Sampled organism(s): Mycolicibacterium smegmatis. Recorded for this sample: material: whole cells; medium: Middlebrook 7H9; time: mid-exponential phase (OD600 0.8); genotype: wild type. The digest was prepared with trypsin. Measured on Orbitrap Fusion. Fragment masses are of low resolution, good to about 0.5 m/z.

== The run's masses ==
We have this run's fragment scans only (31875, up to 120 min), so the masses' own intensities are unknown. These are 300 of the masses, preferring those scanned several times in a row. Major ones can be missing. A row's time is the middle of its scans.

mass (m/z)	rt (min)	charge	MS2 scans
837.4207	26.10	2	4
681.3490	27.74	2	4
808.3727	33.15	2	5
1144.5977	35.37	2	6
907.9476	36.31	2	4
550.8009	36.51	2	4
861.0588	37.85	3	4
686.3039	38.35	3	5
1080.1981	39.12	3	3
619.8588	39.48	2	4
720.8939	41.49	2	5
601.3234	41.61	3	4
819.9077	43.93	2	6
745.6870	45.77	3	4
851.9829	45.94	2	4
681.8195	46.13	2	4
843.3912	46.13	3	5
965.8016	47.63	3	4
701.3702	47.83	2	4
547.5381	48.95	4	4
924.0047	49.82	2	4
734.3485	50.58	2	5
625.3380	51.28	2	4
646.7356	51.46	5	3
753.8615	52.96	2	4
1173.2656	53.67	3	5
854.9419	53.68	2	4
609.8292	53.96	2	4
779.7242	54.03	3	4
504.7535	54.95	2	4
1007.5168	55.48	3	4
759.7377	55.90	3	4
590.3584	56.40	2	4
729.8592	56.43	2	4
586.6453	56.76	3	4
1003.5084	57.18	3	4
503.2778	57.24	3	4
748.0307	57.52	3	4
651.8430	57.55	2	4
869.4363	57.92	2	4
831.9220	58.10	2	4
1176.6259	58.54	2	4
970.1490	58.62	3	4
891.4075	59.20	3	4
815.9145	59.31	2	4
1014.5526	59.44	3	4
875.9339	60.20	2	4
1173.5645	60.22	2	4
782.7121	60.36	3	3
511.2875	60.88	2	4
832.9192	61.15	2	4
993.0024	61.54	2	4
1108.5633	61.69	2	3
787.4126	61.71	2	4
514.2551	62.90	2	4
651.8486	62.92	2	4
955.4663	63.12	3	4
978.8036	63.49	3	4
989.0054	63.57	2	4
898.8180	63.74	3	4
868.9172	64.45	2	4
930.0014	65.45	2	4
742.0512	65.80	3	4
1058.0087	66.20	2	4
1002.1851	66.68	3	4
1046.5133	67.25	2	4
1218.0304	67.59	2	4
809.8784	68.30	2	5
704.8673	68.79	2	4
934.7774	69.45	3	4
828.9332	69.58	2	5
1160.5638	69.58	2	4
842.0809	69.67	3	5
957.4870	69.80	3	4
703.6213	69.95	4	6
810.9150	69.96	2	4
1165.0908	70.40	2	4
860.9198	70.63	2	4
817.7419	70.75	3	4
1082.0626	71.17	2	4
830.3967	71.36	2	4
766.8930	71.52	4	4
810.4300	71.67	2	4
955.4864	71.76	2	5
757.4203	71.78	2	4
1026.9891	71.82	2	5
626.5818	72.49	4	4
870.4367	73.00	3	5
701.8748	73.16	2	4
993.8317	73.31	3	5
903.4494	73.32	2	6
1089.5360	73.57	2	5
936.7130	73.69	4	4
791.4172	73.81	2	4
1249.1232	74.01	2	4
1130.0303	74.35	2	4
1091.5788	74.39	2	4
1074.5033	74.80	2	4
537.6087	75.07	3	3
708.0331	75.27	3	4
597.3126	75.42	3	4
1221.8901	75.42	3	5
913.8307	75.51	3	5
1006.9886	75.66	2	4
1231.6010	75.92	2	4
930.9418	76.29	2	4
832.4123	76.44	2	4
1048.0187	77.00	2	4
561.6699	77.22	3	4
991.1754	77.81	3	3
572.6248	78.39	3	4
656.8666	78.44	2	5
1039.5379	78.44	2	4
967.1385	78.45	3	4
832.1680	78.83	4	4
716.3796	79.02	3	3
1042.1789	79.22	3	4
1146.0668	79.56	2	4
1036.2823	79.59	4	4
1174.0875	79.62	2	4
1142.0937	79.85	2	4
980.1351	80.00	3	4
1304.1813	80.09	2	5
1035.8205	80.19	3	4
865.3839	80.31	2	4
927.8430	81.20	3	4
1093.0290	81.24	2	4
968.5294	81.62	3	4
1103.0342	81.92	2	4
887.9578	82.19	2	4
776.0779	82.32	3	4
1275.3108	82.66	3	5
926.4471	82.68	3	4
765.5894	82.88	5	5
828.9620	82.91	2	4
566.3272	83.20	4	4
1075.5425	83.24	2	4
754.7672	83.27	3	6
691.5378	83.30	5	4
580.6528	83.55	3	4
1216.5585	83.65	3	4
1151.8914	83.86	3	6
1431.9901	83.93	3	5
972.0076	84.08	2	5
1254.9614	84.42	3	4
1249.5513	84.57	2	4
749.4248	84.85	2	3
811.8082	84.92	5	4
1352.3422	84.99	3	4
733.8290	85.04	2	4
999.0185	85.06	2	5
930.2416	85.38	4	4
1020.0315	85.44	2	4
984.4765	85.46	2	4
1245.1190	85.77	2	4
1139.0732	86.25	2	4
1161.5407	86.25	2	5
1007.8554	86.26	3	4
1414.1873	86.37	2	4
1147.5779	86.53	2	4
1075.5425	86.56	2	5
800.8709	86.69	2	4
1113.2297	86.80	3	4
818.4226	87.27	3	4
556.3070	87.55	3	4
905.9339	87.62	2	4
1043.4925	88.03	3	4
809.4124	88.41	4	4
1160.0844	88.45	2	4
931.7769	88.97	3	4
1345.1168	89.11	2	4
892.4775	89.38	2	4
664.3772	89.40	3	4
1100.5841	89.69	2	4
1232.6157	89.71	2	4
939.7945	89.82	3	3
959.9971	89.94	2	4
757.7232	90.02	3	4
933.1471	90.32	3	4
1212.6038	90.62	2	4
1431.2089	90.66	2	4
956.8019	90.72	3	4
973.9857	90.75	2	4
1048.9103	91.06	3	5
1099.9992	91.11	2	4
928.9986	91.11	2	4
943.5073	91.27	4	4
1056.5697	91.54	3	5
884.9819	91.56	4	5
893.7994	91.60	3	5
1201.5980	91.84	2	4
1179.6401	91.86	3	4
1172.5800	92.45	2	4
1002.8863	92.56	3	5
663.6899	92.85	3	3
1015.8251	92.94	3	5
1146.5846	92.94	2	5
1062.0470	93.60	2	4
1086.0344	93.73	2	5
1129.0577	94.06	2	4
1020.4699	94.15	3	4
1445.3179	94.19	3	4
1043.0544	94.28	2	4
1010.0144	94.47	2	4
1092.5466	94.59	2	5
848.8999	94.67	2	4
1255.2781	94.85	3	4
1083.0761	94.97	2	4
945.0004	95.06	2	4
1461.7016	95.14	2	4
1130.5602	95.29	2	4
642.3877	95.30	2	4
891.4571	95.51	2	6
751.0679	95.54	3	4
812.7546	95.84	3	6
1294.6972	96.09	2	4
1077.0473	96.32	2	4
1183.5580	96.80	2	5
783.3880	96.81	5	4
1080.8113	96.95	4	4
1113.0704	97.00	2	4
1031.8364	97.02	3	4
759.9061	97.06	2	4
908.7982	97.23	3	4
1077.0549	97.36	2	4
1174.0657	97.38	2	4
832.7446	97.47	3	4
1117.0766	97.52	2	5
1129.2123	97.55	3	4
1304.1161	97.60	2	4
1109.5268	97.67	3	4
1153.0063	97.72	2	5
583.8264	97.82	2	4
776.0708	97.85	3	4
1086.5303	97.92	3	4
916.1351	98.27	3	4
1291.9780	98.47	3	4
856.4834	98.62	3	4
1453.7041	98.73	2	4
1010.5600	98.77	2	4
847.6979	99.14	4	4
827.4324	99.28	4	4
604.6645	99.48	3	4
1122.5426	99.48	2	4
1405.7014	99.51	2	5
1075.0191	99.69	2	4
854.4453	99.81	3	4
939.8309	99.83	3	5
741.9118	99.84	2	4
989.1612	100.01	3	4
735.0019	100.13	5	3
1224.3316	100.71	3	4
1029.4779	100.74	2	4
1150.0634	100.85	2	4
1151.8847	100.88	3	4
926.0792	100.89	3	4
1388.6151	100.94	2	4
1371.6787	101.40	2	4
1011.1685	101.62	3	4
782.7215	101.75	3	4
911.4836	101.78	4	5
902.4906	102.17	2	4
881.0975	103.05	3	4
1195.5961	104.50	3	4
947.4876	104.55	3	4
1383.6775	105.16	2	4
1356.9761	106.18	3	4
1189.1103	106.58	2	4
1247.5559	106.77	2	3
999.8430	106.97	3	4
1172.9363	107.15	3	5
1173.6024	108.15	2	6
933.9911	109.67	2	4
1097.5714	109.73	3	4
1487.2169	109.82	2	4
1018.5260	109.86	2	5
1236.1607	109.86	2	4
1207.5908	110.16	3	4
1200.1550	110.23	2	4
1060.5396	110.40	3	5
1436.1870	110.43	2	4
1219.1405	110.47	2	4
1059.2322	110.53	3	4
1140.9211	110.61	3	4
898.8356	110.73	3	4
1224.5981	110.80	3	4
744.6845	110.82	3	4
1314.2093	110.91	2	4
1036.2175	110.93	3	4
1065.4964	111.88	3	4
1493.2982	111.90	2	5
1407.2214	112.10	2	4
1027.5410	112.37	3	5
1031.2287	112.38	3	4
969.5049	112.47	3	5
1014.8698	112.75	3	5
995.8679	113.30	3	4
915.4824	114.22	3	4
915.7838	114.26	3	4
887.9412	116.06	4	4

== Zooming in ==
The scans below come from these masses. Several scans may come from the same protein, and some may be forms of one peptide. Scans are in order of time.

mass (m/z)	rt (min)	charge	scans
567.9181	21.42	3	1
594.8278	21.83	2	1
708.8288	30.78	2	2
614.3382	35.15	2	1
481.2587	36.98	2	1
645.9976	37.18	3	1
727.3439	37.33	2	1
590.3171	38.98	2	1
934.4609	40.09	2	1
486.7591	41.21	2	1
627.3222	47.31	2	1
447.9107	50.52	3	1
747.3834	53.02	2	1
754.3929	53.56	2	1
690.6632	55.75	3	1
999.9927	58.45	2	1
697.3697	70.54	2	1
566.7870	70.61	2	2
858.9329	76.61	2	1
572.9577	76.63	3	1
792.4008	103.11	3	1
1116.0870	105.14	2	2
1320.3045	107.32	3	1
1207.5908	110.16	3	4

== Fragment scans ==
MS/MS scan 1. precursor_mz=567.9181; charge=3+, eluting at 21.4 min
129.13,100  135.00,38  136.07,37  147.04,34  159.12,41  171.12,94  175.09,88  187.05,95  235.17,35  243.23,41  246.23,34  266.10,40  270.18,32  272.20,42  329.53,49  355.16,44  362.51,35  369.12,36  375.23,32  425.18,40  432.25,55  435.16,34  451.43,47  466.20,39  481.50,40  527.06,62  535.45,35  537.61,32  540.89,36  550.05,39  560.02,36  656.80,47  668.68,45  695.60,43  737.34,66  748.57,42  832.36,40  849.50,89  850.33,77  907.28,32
Ions assigned: no ion series assigned
Assignment: unidentified

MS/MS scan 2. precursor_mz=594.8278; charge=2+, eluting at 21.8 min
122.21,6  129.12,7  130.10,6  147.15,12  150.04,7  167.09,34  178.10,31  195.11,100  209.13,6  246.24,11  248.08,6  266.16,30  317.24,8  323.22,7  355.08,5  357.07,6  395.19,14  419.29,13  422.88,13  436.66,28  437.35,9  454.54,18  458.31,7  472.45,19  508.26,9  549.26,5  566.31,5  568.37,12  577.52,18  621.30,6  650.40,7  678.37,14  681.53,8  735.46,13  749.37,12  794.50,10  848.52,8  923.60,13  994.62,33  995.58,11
Ions assigned: y1 147.15, y2 246.24, y3 317.24, y5 568.37, y6 681.53, y7 794.50, y8 923.60, y9 994.62, y10^2 566.31, b2 195.11, b3 266.16, b4 395.19, b5 508.26, b6 621.30, b7 735.46, b9^2 472.45, y1-H2O 129.12, b3-H2O 248.08, a2 167.09, y9 13C 995.58
Assignment: GHAELINHAVK (near certain, 99%)
Protein: Riboflavin biosynthesis protein (ribF, I7FJY0)

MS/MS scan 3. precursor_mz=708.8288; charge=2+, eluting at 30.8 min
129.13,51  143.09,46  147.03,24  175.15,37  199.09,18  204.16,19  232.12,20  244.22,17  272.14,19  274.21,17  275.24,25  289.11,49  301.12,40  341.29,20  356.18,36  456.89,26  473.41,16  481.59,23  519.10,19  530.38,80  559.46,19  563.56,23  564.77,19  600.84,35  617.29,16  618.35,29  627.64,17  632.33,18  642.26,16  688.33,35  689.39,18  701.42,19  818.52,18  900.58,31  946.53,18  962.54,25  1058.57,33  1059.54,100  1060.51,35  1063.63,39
Ions assigned: y1 175.15, y5 617.29, y6 688.33, y10 1058.57, b2 143.09, b3 272.14, b4-H2O 341.29, a3 244.22, y6 13C 689.39
Assignment: AAESPGSEAGAQWR (near certain, 99%)
Protein: Carbohydrate kinase FGGY (MSMEI_1337, I7F889)

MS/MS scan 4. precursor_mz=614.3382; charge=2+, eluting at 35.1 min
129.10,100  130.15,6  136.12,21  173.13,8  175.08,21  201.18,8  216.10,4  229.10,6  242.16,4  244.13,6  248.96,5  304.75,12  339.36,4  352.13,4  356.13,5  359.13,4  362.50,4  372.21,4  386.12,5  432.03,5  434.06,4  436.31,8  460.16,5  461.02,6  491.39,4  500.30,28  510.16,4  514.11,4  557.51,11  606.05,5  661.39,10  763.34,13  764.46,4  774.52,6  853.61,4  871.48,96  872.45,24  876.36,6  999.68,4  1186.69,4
Ions assigned: y1 175.08, y6 661.39, y7 774.52, y8 871.48, y9 999.68, y9^2 500.30, b2 229.10, y3-H2O 386.12, y8-H2O 853.61, y9-H2O^2 491.39, b3-H2O 339.36, b4-H2O 436.31, a2 201.18, y8 13C 872.45
Assignment: DLKPLSAVNDR (near certain, 99%)
Protein: Diol/glycerol dehydratase large subunit domain-containing protein (MSMEI_1510, I7FGK5)

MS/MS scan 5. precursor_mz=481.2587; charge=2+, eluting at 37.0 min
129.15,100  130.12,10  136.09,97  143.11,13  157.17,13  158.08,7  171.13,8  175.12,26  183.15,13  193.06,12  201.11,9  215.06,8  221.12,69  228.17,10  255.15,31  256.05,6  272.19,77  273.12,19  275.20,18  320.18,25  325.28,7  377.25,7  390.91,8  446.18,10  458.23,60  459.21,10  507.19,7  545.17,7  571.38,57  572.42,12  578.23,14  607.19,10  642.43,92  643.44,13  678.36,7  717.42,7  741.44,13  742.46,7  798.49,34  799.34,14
Ions assigned: y1 175.12, y2 272.19, y4 458.23, y5 571.38, y6 642.43, y7 741.44, y8 798.49, b2 221.12, b3 320.18, y1-H2O 157.17, y2-NH3 255.15, y8-H2O^2 390.91, a2 193.06, y4 13C 459.21, y5 13C 572.42, y6 13C 643.44, y7 13C 742.46, y8 13C 799.34
Assignment: YGVALGEPR (near certain, 99%)
Protein: Probable nitronate monooxygenase (MSMEG_4971, A0R234)

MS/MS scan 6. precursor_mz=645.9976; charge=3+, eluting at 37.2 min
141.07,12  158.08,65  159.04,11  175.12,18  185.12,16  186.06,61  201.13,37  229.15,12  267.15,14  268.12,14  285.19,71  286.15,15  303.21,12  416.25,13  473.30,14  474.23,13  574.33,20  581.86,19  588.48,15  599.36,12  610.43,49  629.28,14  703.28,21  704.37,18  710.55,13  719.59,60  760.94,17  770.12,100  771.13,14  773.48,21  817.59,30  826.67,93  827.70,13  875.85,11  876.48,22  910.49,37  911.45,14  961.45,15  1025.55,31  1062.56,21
Ions assigned: y1 175.12, y3 303.21, y4 416.25, y6 574.33, y8 773.48, y9 910.49, y10 1025.55, y11^2 581.86, y12^2 610.43, y14^2 719.59, y15^2 770.12, y16^2 826.67, y17^2 875.85, b2 186.06, b3 285.19, b16^2 817.59, y2-NH3 229.15, y14-H2O^2 710.55, b3-H2O 267.15, b3-NH3 268.12, b6-NH3 629.28, a2 158.08, b15^2 or y15-H2O^2 760.94
Assignment: NAVLTFAGHDHQASALGAR (near certain, 99%)
Protein: Carbohydrate kinase FGGY (MSMEI_1337, I7F889)

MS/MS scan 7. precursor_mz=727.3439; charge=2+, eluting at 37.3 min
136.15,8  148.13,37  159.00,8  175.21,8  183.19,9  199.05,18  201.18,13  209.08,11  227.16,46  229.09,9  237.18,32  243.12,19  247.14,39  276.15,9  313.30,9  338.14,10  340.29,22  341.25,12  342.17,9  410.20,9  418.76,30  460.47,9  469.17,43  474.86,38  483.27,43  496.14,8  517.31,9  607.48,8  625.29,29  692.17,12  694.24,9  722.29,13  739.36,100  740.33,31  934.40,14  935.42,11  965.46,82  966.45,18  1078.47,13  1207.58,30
Ions assigned: y1 148.13, y2 247.14, b2 237.18, b3 338.14, b5 496.14, b6 625.29, b6^2 313.30, b7 739.36, b8^2 418.76, b9 965.46, b9^2 483.27, b10 1078.47, b11 1207.58, y2-H2O 229.09, b6-H2O 607.48, b7-NH3 722.29, a2 209.08, b7 13C 740.33, b9 13C 966.45
Assignment: HVTSAENPELEVE (near certain, 99%)
Protein: Diol/glycerol dehydratase large subunit domain-containing protein (MSMEI_1510, I7FGK5)

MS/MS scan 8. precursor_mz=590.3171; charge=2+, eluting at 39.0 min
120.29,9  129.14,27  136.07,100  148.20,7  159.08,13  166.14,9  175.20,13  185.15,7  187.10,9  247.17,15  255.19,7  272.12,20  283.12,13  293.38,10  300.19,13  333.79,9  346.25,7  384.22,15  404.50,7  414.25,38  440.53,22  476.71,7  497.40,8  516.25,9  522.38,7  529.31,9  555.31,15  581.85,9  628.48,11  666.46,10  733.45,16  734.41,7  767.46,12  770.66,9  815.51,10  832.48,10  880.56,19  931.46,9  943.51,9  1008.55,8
Ions assigned: y1 175.20, y4 414.25, y5 529.31, y6 666.46, y6^2 333.79, y7 767.46, y8 880.56, y9^2 497.40, b2 300.19, a2 272.12
Assignment: WLLTHDPAAR (near certain, 99%)
Protein: Carbohydrate kinase FGGY (MSMEI_1337, I7F889)

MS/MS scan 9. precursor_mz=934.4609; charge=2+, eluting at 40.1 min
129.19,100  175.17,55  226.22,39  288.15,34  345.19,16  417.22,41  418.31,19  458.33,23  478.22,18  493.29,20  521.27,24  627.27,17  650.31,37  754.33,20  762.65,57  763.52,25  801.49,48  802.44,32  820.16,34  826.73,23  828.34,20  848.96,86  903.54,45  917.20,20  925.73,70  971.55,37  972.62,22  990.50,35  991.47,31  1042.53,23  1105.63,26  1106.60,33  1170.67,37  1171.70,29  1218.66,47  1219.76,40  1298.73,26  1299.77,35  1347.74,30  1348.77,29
Ions assigned: y1 175.17, y4 458.33, y9 903.54, y10 990.50, y11 1105.63, y12 1218.66, y13 1347.74, y16^2 820.16, b6 521.27, b7 650.31, a6 493.29, precursor-H2O^2 925.73, y12 13C 1219.76, y13 13C 1348.77
Assignment: ATGPGHELDSSGTAEALVR (very likely, 90%)
Protein: Carbohydrate kinase FGGY (MSMEI_1337, I7F889)

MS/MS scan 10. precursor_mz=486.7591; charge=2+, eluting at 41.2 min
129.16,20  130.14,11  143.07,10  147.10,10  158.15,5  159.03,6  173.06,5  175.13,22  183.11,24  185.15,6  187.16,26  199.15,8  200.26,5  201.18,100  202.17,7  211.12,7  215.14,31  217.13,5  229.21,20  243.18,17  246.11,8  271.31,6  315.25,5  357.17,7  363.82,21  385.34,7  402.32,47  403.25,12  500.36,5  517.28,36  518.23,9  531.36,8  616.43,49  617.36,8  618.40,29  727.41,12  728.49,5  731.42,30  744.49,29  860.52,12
Ions assigned: y1 175.13, y4 402.32, y5 517.28, y6 616.43, y7 744.49, b2 229.21, b3 357.17, y1-NH3 158.15, y2-NH3 271.31, y4-NH3 385.34, y5-NH3 500.36, y7-NH3 727.41, y7-H2O^2 363.82, b2-H2O 211.12, a2 201.18, y4 13C 403.25, y5 13C 518.23, y6 13C 617.36, y7-NH3 13C 728.49
Assignment: DLQVDGGLR (near certain, 99%)
Protein: Diol/glycerol dehydratase large subunit domain-containing protein (MSMEI_1510, I7FGK5)

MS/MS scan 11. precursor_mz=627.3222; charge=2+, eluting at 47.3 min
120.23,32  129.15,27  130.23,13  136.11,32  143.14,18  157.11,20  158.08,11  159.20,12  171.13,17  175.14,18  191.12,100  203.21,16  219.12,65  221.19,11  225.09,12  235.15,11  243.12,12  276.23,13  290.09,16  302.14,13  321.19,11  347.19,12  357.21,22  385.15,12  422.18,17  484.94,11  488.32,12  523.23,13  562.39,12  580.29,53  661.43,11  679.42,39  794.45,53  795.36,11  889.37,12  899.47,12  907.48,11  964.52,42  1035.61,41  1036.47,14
Ions assigned: y3 321.19, y4 422.18, y5 523.23, y6 580.29, y7 679.42, y8 794.45, y9 907.48, y10 964.52, y11 1035.61, b2 219.12, b3 290.09, b4 347.19, y1-H2O 129.15, y6-H2O 562.39, y7-H2O 661.43, a2 191.12, imm F 120.23, y8 13C 795.36, y11 13C 1036.47
Assignment: AFAGLDVGTTSSK (near certain, 99%)
Protein: Carbohydrate kinase FGGY (MSMEI_1337, I7F889)

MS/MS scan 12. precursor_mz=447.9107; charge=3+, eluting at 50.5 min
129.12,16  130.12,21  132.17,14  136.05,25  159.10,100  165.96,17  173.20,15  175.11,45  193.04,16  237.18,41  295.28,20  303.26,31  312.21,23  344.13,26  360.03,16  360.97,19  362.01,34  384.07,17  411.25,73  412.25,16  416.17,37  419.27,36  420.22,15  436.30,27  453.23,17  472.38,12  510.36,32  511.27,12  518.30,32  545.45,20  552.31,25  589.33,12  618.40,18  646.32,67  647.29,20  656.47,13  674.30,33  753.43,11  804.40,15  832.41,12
Ions assigned: y1 175.11, y2 312.21, y3 411.25, y4 510.36, y6 753.43, b3 419.27, b4 518.30, b5 589.33, b5^2 295.28, b6 646.32, b7 832.41, a1 129.12, imm W 159.10, y3 13C 412.25, y4 13C 511.27, b6 13C 647.29
Assignment: RFDVAGWVVHR (near certain, 99%)
Protein: Carbohydrate kinase FGGY (MSMEI_1337, I7F889)

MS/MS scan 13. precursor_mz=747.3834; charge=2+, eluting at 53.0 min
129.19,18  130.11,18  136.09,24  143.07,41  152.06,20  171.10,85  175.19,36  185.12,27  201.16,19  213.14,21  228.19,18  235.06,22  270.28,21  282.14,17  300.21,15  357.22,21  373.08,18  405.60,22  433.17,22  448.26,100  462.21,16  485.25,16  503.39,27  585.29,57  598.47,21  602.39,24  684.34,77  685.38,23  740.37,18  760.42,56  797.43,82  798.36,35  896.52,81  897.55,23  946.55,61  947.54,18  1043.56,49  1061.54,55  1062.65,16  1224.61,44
Ions assigned: y1 175.19, y5 503.39, y6 602.39, y8 760.42, y10 946.55, y11 1061.54, y12 1224.61, b2 171.10, b3 270.28, b4 433.17, y5-H2O 485.25, a2 143.07, imm Y 136.09, y10 13C 947.54, y11 13C 1062.65
Assignment: AVVYDGEGTVLGTGR (near certain, 99%)
Protein: Carbohydrate kinase FGGY (MSMEI_1337, I7F889)

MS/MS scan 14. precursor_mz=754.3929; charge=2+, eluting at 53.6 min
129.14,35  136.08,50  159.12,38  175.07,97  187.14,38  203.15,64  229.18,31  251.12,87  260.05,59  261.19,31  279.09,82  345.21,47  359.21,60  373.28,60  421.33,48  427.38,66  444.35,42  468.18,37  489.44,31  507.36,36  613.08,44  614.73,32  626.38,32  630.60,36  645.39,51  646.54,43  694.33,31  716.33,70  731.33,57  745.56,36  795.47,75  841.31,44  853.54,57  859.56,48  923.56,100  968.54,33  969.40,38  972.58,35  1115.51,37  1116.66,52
Ions assigned: y1 175.07, y6 694.33, y7 795.47, y8 923.56, b2 187.14, b4 359.21, b10 972.58, a2 159.12, precursor-H2O^2 745.56
Assignment: VSGDLLQTSAIM(+15.99)TR (near certain, 99%)
Protein: Diol/glycerol dehydratase large subunit domain-containing protein (MSMEI_1510, I7FGK5)

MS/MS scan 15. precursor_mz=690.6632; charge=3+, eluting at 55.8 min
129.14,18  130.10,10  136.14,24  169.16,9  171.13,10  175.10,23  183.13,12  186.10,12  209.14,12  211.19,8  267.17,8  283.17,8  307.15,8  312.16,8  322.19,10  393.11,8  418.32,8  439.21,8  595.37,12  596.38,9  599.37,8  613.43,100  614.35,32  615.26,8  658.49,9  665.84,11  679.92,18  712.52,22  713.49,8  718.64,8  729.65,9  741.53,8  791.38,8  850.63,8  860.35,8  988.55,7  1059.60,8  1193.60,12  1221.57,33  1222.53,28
Ions assigned: y1 175.10, y5 613.43, y5^2 307.15, y6 712.52, b6 860.35, b9 1221.57, b10^2 679.92, b11^2 729.65, y5-H2O 595.37, y10-NH3 or a9 1193.60, imm Y 136.14, y5 13C 614.35, y6 13C 713.49, b9 13C 1222.53
Assignment: FDRDYYMTEHVPLVER (very likely, 90%)
Protein: Ethyl tert-butyl ether degradation EthD (MSMEG_2953, A0QWI4)

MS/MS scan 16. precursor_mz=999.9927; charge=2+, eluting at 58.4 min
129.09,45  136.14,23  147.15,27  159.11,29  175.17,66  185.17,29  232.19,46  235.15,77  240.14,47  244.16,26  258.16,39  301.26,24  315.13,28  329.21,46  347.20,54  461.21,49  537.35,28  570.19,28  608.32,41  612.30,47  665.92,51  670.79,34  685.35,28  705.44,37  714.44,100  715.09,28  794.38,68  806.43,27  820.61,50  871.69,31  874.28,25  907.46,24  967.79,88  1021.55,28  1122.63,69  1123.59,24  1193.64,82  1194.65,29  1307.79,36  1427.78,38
Ions assigned: y1 175.17, y5 537.35, y6 608.32, y7 794.38, y8 907.46, y9 1021.55, y10 1122.63, y11 1193.64, y12^2 665.92, y13 1427.78, y13^2 714.44, y17^2 871.69, b3 258.16, b4 329.21, b9 806.43, b3-H2O 240.14, a4 301.26, y10 13C 1123.59, y11 13C 1194.65
Assignment: ASVAAGDPHATNIWAGTGFR (near certain, 98%)
Protein: Probable nitronate monooxygenase (MSMEG_4971, A0R234)

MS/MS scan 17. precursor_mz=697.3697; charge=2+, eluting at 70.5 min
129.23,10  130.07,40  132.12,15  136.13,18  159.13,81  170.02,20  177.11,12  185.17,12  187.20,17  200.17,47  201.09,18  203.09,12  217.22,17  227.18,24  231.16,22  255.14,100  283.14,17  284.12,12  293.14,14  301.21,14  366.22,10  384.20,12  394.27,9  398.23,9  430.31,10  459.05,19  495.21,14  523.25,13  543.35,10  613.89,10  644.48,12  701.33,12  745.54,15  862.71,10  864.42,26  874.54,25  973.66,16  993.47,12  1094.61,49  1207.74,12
Ions assigned: y4 430.31, y5 543.35, y6 644.48, y7 745.54, y8 874.54, y9 973.66, b2-H2O 187.20, a2 177.11
Assignment: GFSEVETTLGVVR (very likely, 90%)
Protein: Diol/glycerol dehydratase large subunit domain-containing protein (MSMEI_1510, I7FGK5)

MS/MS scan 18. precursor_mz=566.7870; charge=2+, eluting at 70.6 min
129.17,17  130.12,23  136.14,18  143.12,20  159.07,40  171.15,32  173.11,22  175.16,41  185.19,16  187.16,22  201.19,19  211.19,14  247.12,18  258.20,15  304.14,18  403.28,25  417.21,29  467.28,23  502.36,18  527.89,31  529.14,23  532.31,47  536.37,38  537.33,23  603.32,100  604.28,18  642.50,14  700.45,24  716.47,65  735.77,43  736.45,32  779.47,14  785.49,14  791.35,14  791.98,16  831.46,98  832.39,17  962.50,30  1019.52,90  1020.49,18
Ions assigned: y1 175.16, y3 403.28, y4 532.31, y5 603.32, y6 716.47, y7 831.46, y8 962.50, y9 1019.52, b2 171.15, b4 417.21, a2 143.12, y5 13C 604.28, y7 13C 832.39, y9 13C 1020.49
Assignment: LGMDLAELDR (near certain, 99%)
Protein: Carbohydrate kinase FGGY (MSMEI_1337, I7F889)

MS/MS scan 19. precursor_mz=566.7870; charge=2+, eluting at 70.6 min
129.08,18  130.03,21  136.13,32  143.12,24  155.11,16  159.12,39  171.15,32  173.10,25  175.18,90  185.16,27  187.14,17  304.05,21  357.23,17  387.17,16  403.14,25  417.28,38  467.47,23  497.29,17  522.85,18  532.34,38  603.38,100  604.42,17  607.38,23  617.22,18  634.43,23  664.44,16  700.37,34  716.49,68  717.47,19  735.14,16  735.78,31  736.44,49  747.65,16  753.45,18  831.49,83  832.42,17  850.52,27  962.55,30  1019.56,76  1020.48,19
The same precursor as scan 18 and at about the same time. Shared peaks include that scan's b4, y1, y4, y5, y6, y7, y8 and y9.
Ions assigned: y1 175.18, y4 532.34, y5 603.38, y6 716.49, y7 831.49, y8 962.55, y9 1019.56, b2 171.15, b4 417.28, a2 143.12, y5 13C 604.42, y6 13C 717.47, y7 13C 832.42, y9 13C 1020.48
Assignment: LGMDLAELDR (near certain, 99%)
Protein: Carbohydrate kinase FGGY (MSMEI_1337, I7F889)

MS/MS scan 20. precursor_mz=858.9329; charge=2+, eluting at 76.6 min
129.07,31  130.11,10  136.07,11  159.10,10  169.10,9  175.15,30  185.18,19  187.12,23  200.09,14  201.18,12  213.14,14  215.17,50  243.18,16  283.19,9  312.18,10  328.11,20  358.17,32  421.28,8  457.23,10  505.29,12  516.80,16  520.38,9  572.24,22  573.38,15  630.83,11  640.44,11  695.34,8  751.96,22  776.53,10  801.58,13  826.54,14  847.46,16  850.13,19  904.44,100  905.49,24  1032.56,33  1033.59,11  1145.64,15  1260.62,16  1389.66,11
Ions assigned: y1 175.15, y3 421.28, y4 520.38, y6 776.53, y7 847.46, y8 904.44, y9 1032.56, y9^2 516.80, y10 1145.64, y11 1260.62, y11^2 630.83, y12 1389.66, y12^2 695.34, y13^2 751.96, y14^2 801.58, b2 215.17, b3 328.11, b4 457.23, b5 572.24, a2 187.12, precursor-H2O^2 850.13, y8 13C 905.49, y9 13C 1033.59
Assignment: DVLEDLKGAQQVMDR (near certain, 99%)
Protein: Diol/glycerol dehydratase large subunit domain-containing protein (MSMEI_1510, I7FGK5)

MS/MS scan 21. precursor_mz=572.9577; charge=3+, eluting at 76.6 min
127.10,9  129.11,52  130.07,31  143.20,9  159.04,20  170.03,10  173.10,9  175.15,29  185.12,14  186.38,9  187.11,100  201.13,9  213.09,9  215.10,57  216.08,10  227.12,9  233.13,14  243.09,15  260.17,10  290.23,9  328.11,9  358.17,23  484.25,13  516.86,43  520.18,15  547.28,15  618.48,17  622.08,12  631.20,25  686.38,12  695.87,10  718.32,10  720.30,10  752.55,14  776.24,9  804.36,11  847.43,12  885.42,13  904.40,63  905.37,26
Same neutral mass as scan 20, at another charge and at about the same time. The peaks in common include that scan's b2, b3, y1, y4, y6, y7, y8 and y9^2.
Ions assigned: y1 175.15, y2 290.23, y4 520.18, y6 776.24, y7 847.43, y8 904.40, y9^2 516.86, b2 215.10, b3 328.11, y12-H2O^2 686.38, a2 187.11, y11^2 or y5-NH3 631.20, y8 13C 905.37
Assignment: DVLEDLKGAQQVMDR (near certain, 99%)
Protein: Diol/glycerol dehydratase large subunit domain-containing protein (MSMEI_1510, I7FGK5)

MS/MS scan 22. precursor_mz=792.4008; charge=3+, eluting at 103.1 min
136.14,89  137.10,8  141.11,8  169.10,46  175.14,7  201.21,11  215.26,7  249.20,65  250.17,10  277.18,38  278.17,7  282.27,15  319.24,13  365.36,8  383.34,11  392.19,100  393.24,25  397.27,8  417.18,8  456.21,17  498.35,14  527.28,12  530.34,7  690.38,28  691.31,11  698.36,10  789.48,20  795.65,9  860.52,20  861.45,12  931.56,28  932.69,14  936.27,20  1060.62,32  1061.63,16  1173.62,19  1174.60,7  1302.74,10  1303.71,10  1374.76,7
Ions assigned: y1 175.14, y3 319.24, y4 456.21, y5 527.28, y6 690.38, y7 789.48, y8 860.52, y9 931.56, y10 1060.62, y11 1173.62, y12 1302.74, y15^2 795.65, y18^2 936.27, b2 277.18, b3 392.19, a2 249.20, imm Y 136.14, b3 13C 393.24, y6 13C 691.31, y8 13C 861.45, y9 13C 932.69, y10 13C 1061.63, y11 13C 1174.60
Assignment: YLDLPAITDAEIEAAVYAHGSR (near certain, 99%)
Protein: Diol/glycerol dehydratase large subunit domain-containing protein (MSMEI_1510, I7FGK5)

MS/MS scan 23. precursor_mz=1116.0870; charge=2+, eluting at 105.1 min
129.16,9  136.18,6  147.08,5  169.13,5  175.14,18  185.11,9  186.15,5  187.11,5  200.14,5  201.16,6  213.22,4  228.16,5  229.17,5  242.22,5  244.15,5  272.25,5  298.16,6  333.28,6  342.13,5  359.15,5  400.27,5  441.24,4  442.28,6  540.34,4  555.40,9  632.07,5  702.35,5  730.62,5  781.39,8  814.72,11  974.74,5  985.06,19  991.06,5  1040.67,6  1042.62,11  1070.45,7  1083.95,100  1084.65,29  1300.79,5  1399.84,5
Ions assigned: y1 175.14, y8 730.62, y15 1399.84, b3 333.28, y2-H2O 228.16, b2-H2O 201.16, b8-H2O 814.72, y12 or b10-H2O 1042.62
Assignment: FANLEVSAVEEAGALGAATLAAR (very likely, 90%)
Protein: Carbohydrate kinase FGGY (MSMEI_1337, I7F889)

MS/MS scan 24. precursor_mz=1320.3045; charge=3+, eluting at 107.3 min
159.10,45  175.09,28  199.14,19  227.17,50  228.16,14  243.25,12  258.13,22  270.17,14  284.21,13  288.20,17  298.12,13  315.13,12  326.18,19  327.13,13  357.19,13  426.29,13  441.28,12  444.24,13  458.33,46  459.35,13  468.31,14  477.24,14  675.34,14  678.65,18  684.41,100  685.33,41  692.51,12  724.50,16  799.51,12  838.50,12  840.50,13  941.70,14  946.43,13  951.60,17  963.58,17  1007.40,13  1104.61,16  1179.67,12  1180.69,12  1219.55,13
Ions assigned: y1 175.09, y4 458.33, y6 684.41, y7 799.51, y8 946.43, y10 1104.61, y11 1219.55, b2 227.17, b4^2 243.25, b8 951.60, b10 1179.67, b12^2 692.51, b16^2 963.58, y4-NH3 441.28, a2 199.14, imm W 159.10, y4 13C 459.35, y6 13C 685.33
Assignment: LLEERPVNLDGFVQEWPEVGMVAMDSAFDPEPSVR (very likely, 90%)
Protein: Diol/glycerol dehydratase large subunit domain-containing protein (MSMEI_1510, I7FGK5)

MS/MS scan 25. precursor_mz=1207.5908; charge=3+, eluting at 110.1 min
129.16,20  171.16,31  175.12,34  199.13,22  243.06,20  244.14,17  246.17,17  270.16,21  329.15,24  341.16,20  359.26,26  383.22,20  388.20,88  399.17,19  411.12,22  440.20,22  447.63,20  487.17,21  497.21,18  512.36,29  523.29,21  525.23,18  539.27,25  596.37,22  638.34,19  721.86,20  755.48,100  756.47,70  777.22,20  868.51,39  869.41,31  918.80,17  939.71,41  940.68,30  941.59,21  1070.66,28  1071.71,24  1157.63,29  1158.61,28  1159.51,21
Ions assigned: y1 175.12, y2 246.17, y3 359.26, y7 755.48, y8 868.51, y9 939.71, y10 1070.66, y11 1157.63, b5 596.37, y3-H2O 341.16, y9 13C 940.68, y10 13C 1071.71
Assignment: ADFDFIDQFIADHAIDVATTEQSMALPAVEIAR (very likely, 90%)
Protein: Diol/glycerol dehydratase large subunit domain-containing protein (MSMEI_1510, I7FGK5)

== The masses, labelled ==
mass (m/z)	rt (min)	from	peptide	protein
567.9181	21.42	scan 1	not assigned	-
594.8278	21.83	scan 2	GHAELINHAVK	ribF
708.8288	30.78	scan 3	AAESPGSEAGAQWR	Carbohydrate kinase FGGY (I7F889)
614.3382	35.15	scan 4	DLKPLSAVNDR	Diol/glycerol dehydratase large subunit domain-containing protein (I7FGK5)
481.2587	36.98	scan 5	YGVALGEPR	Probable nitronate monooxygenase (A0R234)
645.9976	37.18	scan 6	NAVLTFAGHDHQASALGAR	Carbohydrate kinase FGGY (I7F889)
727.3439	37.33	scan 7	HVTSAENPELEVE	Diol/glycerol dehydratase large subunit domain-containing protein (I7FGK5)
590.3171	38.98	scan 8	WLLTHDPAAR	Carbohydrate kinase FGGY (I7F889)
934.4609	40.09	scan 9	ATGPGHELDSSGTAEALVR	Carbohydrate kinase FGGY (I7F889)
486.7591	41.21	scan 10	DLQVDGGLR	Diol/glycerol dehydratase large subunit domain-containing protein (I7FGK5)
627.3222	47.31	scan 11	AFAGLDVGTTSSK	Carbohydrate kinase FGGY (I7F889)
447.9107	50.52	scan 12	RFDVAGWVVHR	Carbohydrate kinase FGGY (I7F889)
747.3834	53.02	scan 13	AVVYDGEGTVLGTGR	Carbohydrate kinase FGGY (I7F889)
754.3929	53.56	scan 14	VSGDLLQTSAIM(+15.99)TR	Diol/glycerol dehydratase large subunit domain-containing protein (I7FGK5)
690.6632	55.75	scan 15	FDRDYYMTEHVPLVER	Ethyl tert-butyl ether degradation EthD (A0QWI4)
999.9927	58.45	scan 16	ASVAAGDPHATNIWAGTGFR	Probable nitronate monooxygenase (A0R234)
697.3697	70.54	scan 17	GFSEVETTLGVVR	Diol/glycerol dehydratase large subunit domain-containing protein (I7FGK5)
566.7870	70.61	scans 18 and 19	LGMDLAELDR	Carbohydrate kinase FGGY (I7F889)
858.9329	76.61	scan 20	DVLEDLKGAQQVMDR	Diol/glycerol dehydratase large subunit domain-containing protein (I7FGK5)
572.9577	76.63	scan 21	DVLEDLKGAQQVMDR	Diol/glycerol dehydratase large subunit domain-containing protein (I7FGK5)
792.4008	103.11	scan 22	YLDLPAITDAEIEAAVYAHGSR	Diol/glycerol dehydratase large subunit domain-containing protein (I7FGK5)
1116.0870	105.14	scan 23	FANLEVSAVEEAGALGAATLAAR	Carbohydrate kinase FGGY (I7F889)
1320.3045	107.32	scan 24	LLEERPVNLDGFVQEWPEVGMVAMDSAFDPEPSVR	Diol/glycerol dehydratase large subunit domain-containing protein (I7FGK5)
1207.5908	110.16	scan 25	ADFDFIDQFIADHAIDVATTEQSMALPAVEIAR	Diol/glycerol dehydratase large subunit domain-containing protein (I7FGK5)

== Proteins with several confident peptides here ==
- Scans 3, 6, 8, 9, 11, 12, 13, 18, 19 and 23: 9 peptides of Carbohydrate kinase FGGY (MSMEI_1337, I7F889). These scans cover residues 35-62, 168-177, 182-192, 256-293, 342-365 and 412-434 of its 448 residues.
- Scans 4, 7, 10, 14, 17, 20, 21, 22, 24 and 25: 9 peptides of Diol/glycerol dehydratase large subunit domain-containing protein (MSMEI_1510, I7FGK5). These scans cover residues 20-54, 69-101, 177-189, 405-413, 437-458, 464-478, 509-533 and 558-570 of its 570 residues.
- Scans 5 and 16: 2 peptides of Probable nitronate monooxygenase (MSMEG_4971, A0R234). These scans cover residues 97-105 and 305-324 of its 340 residues.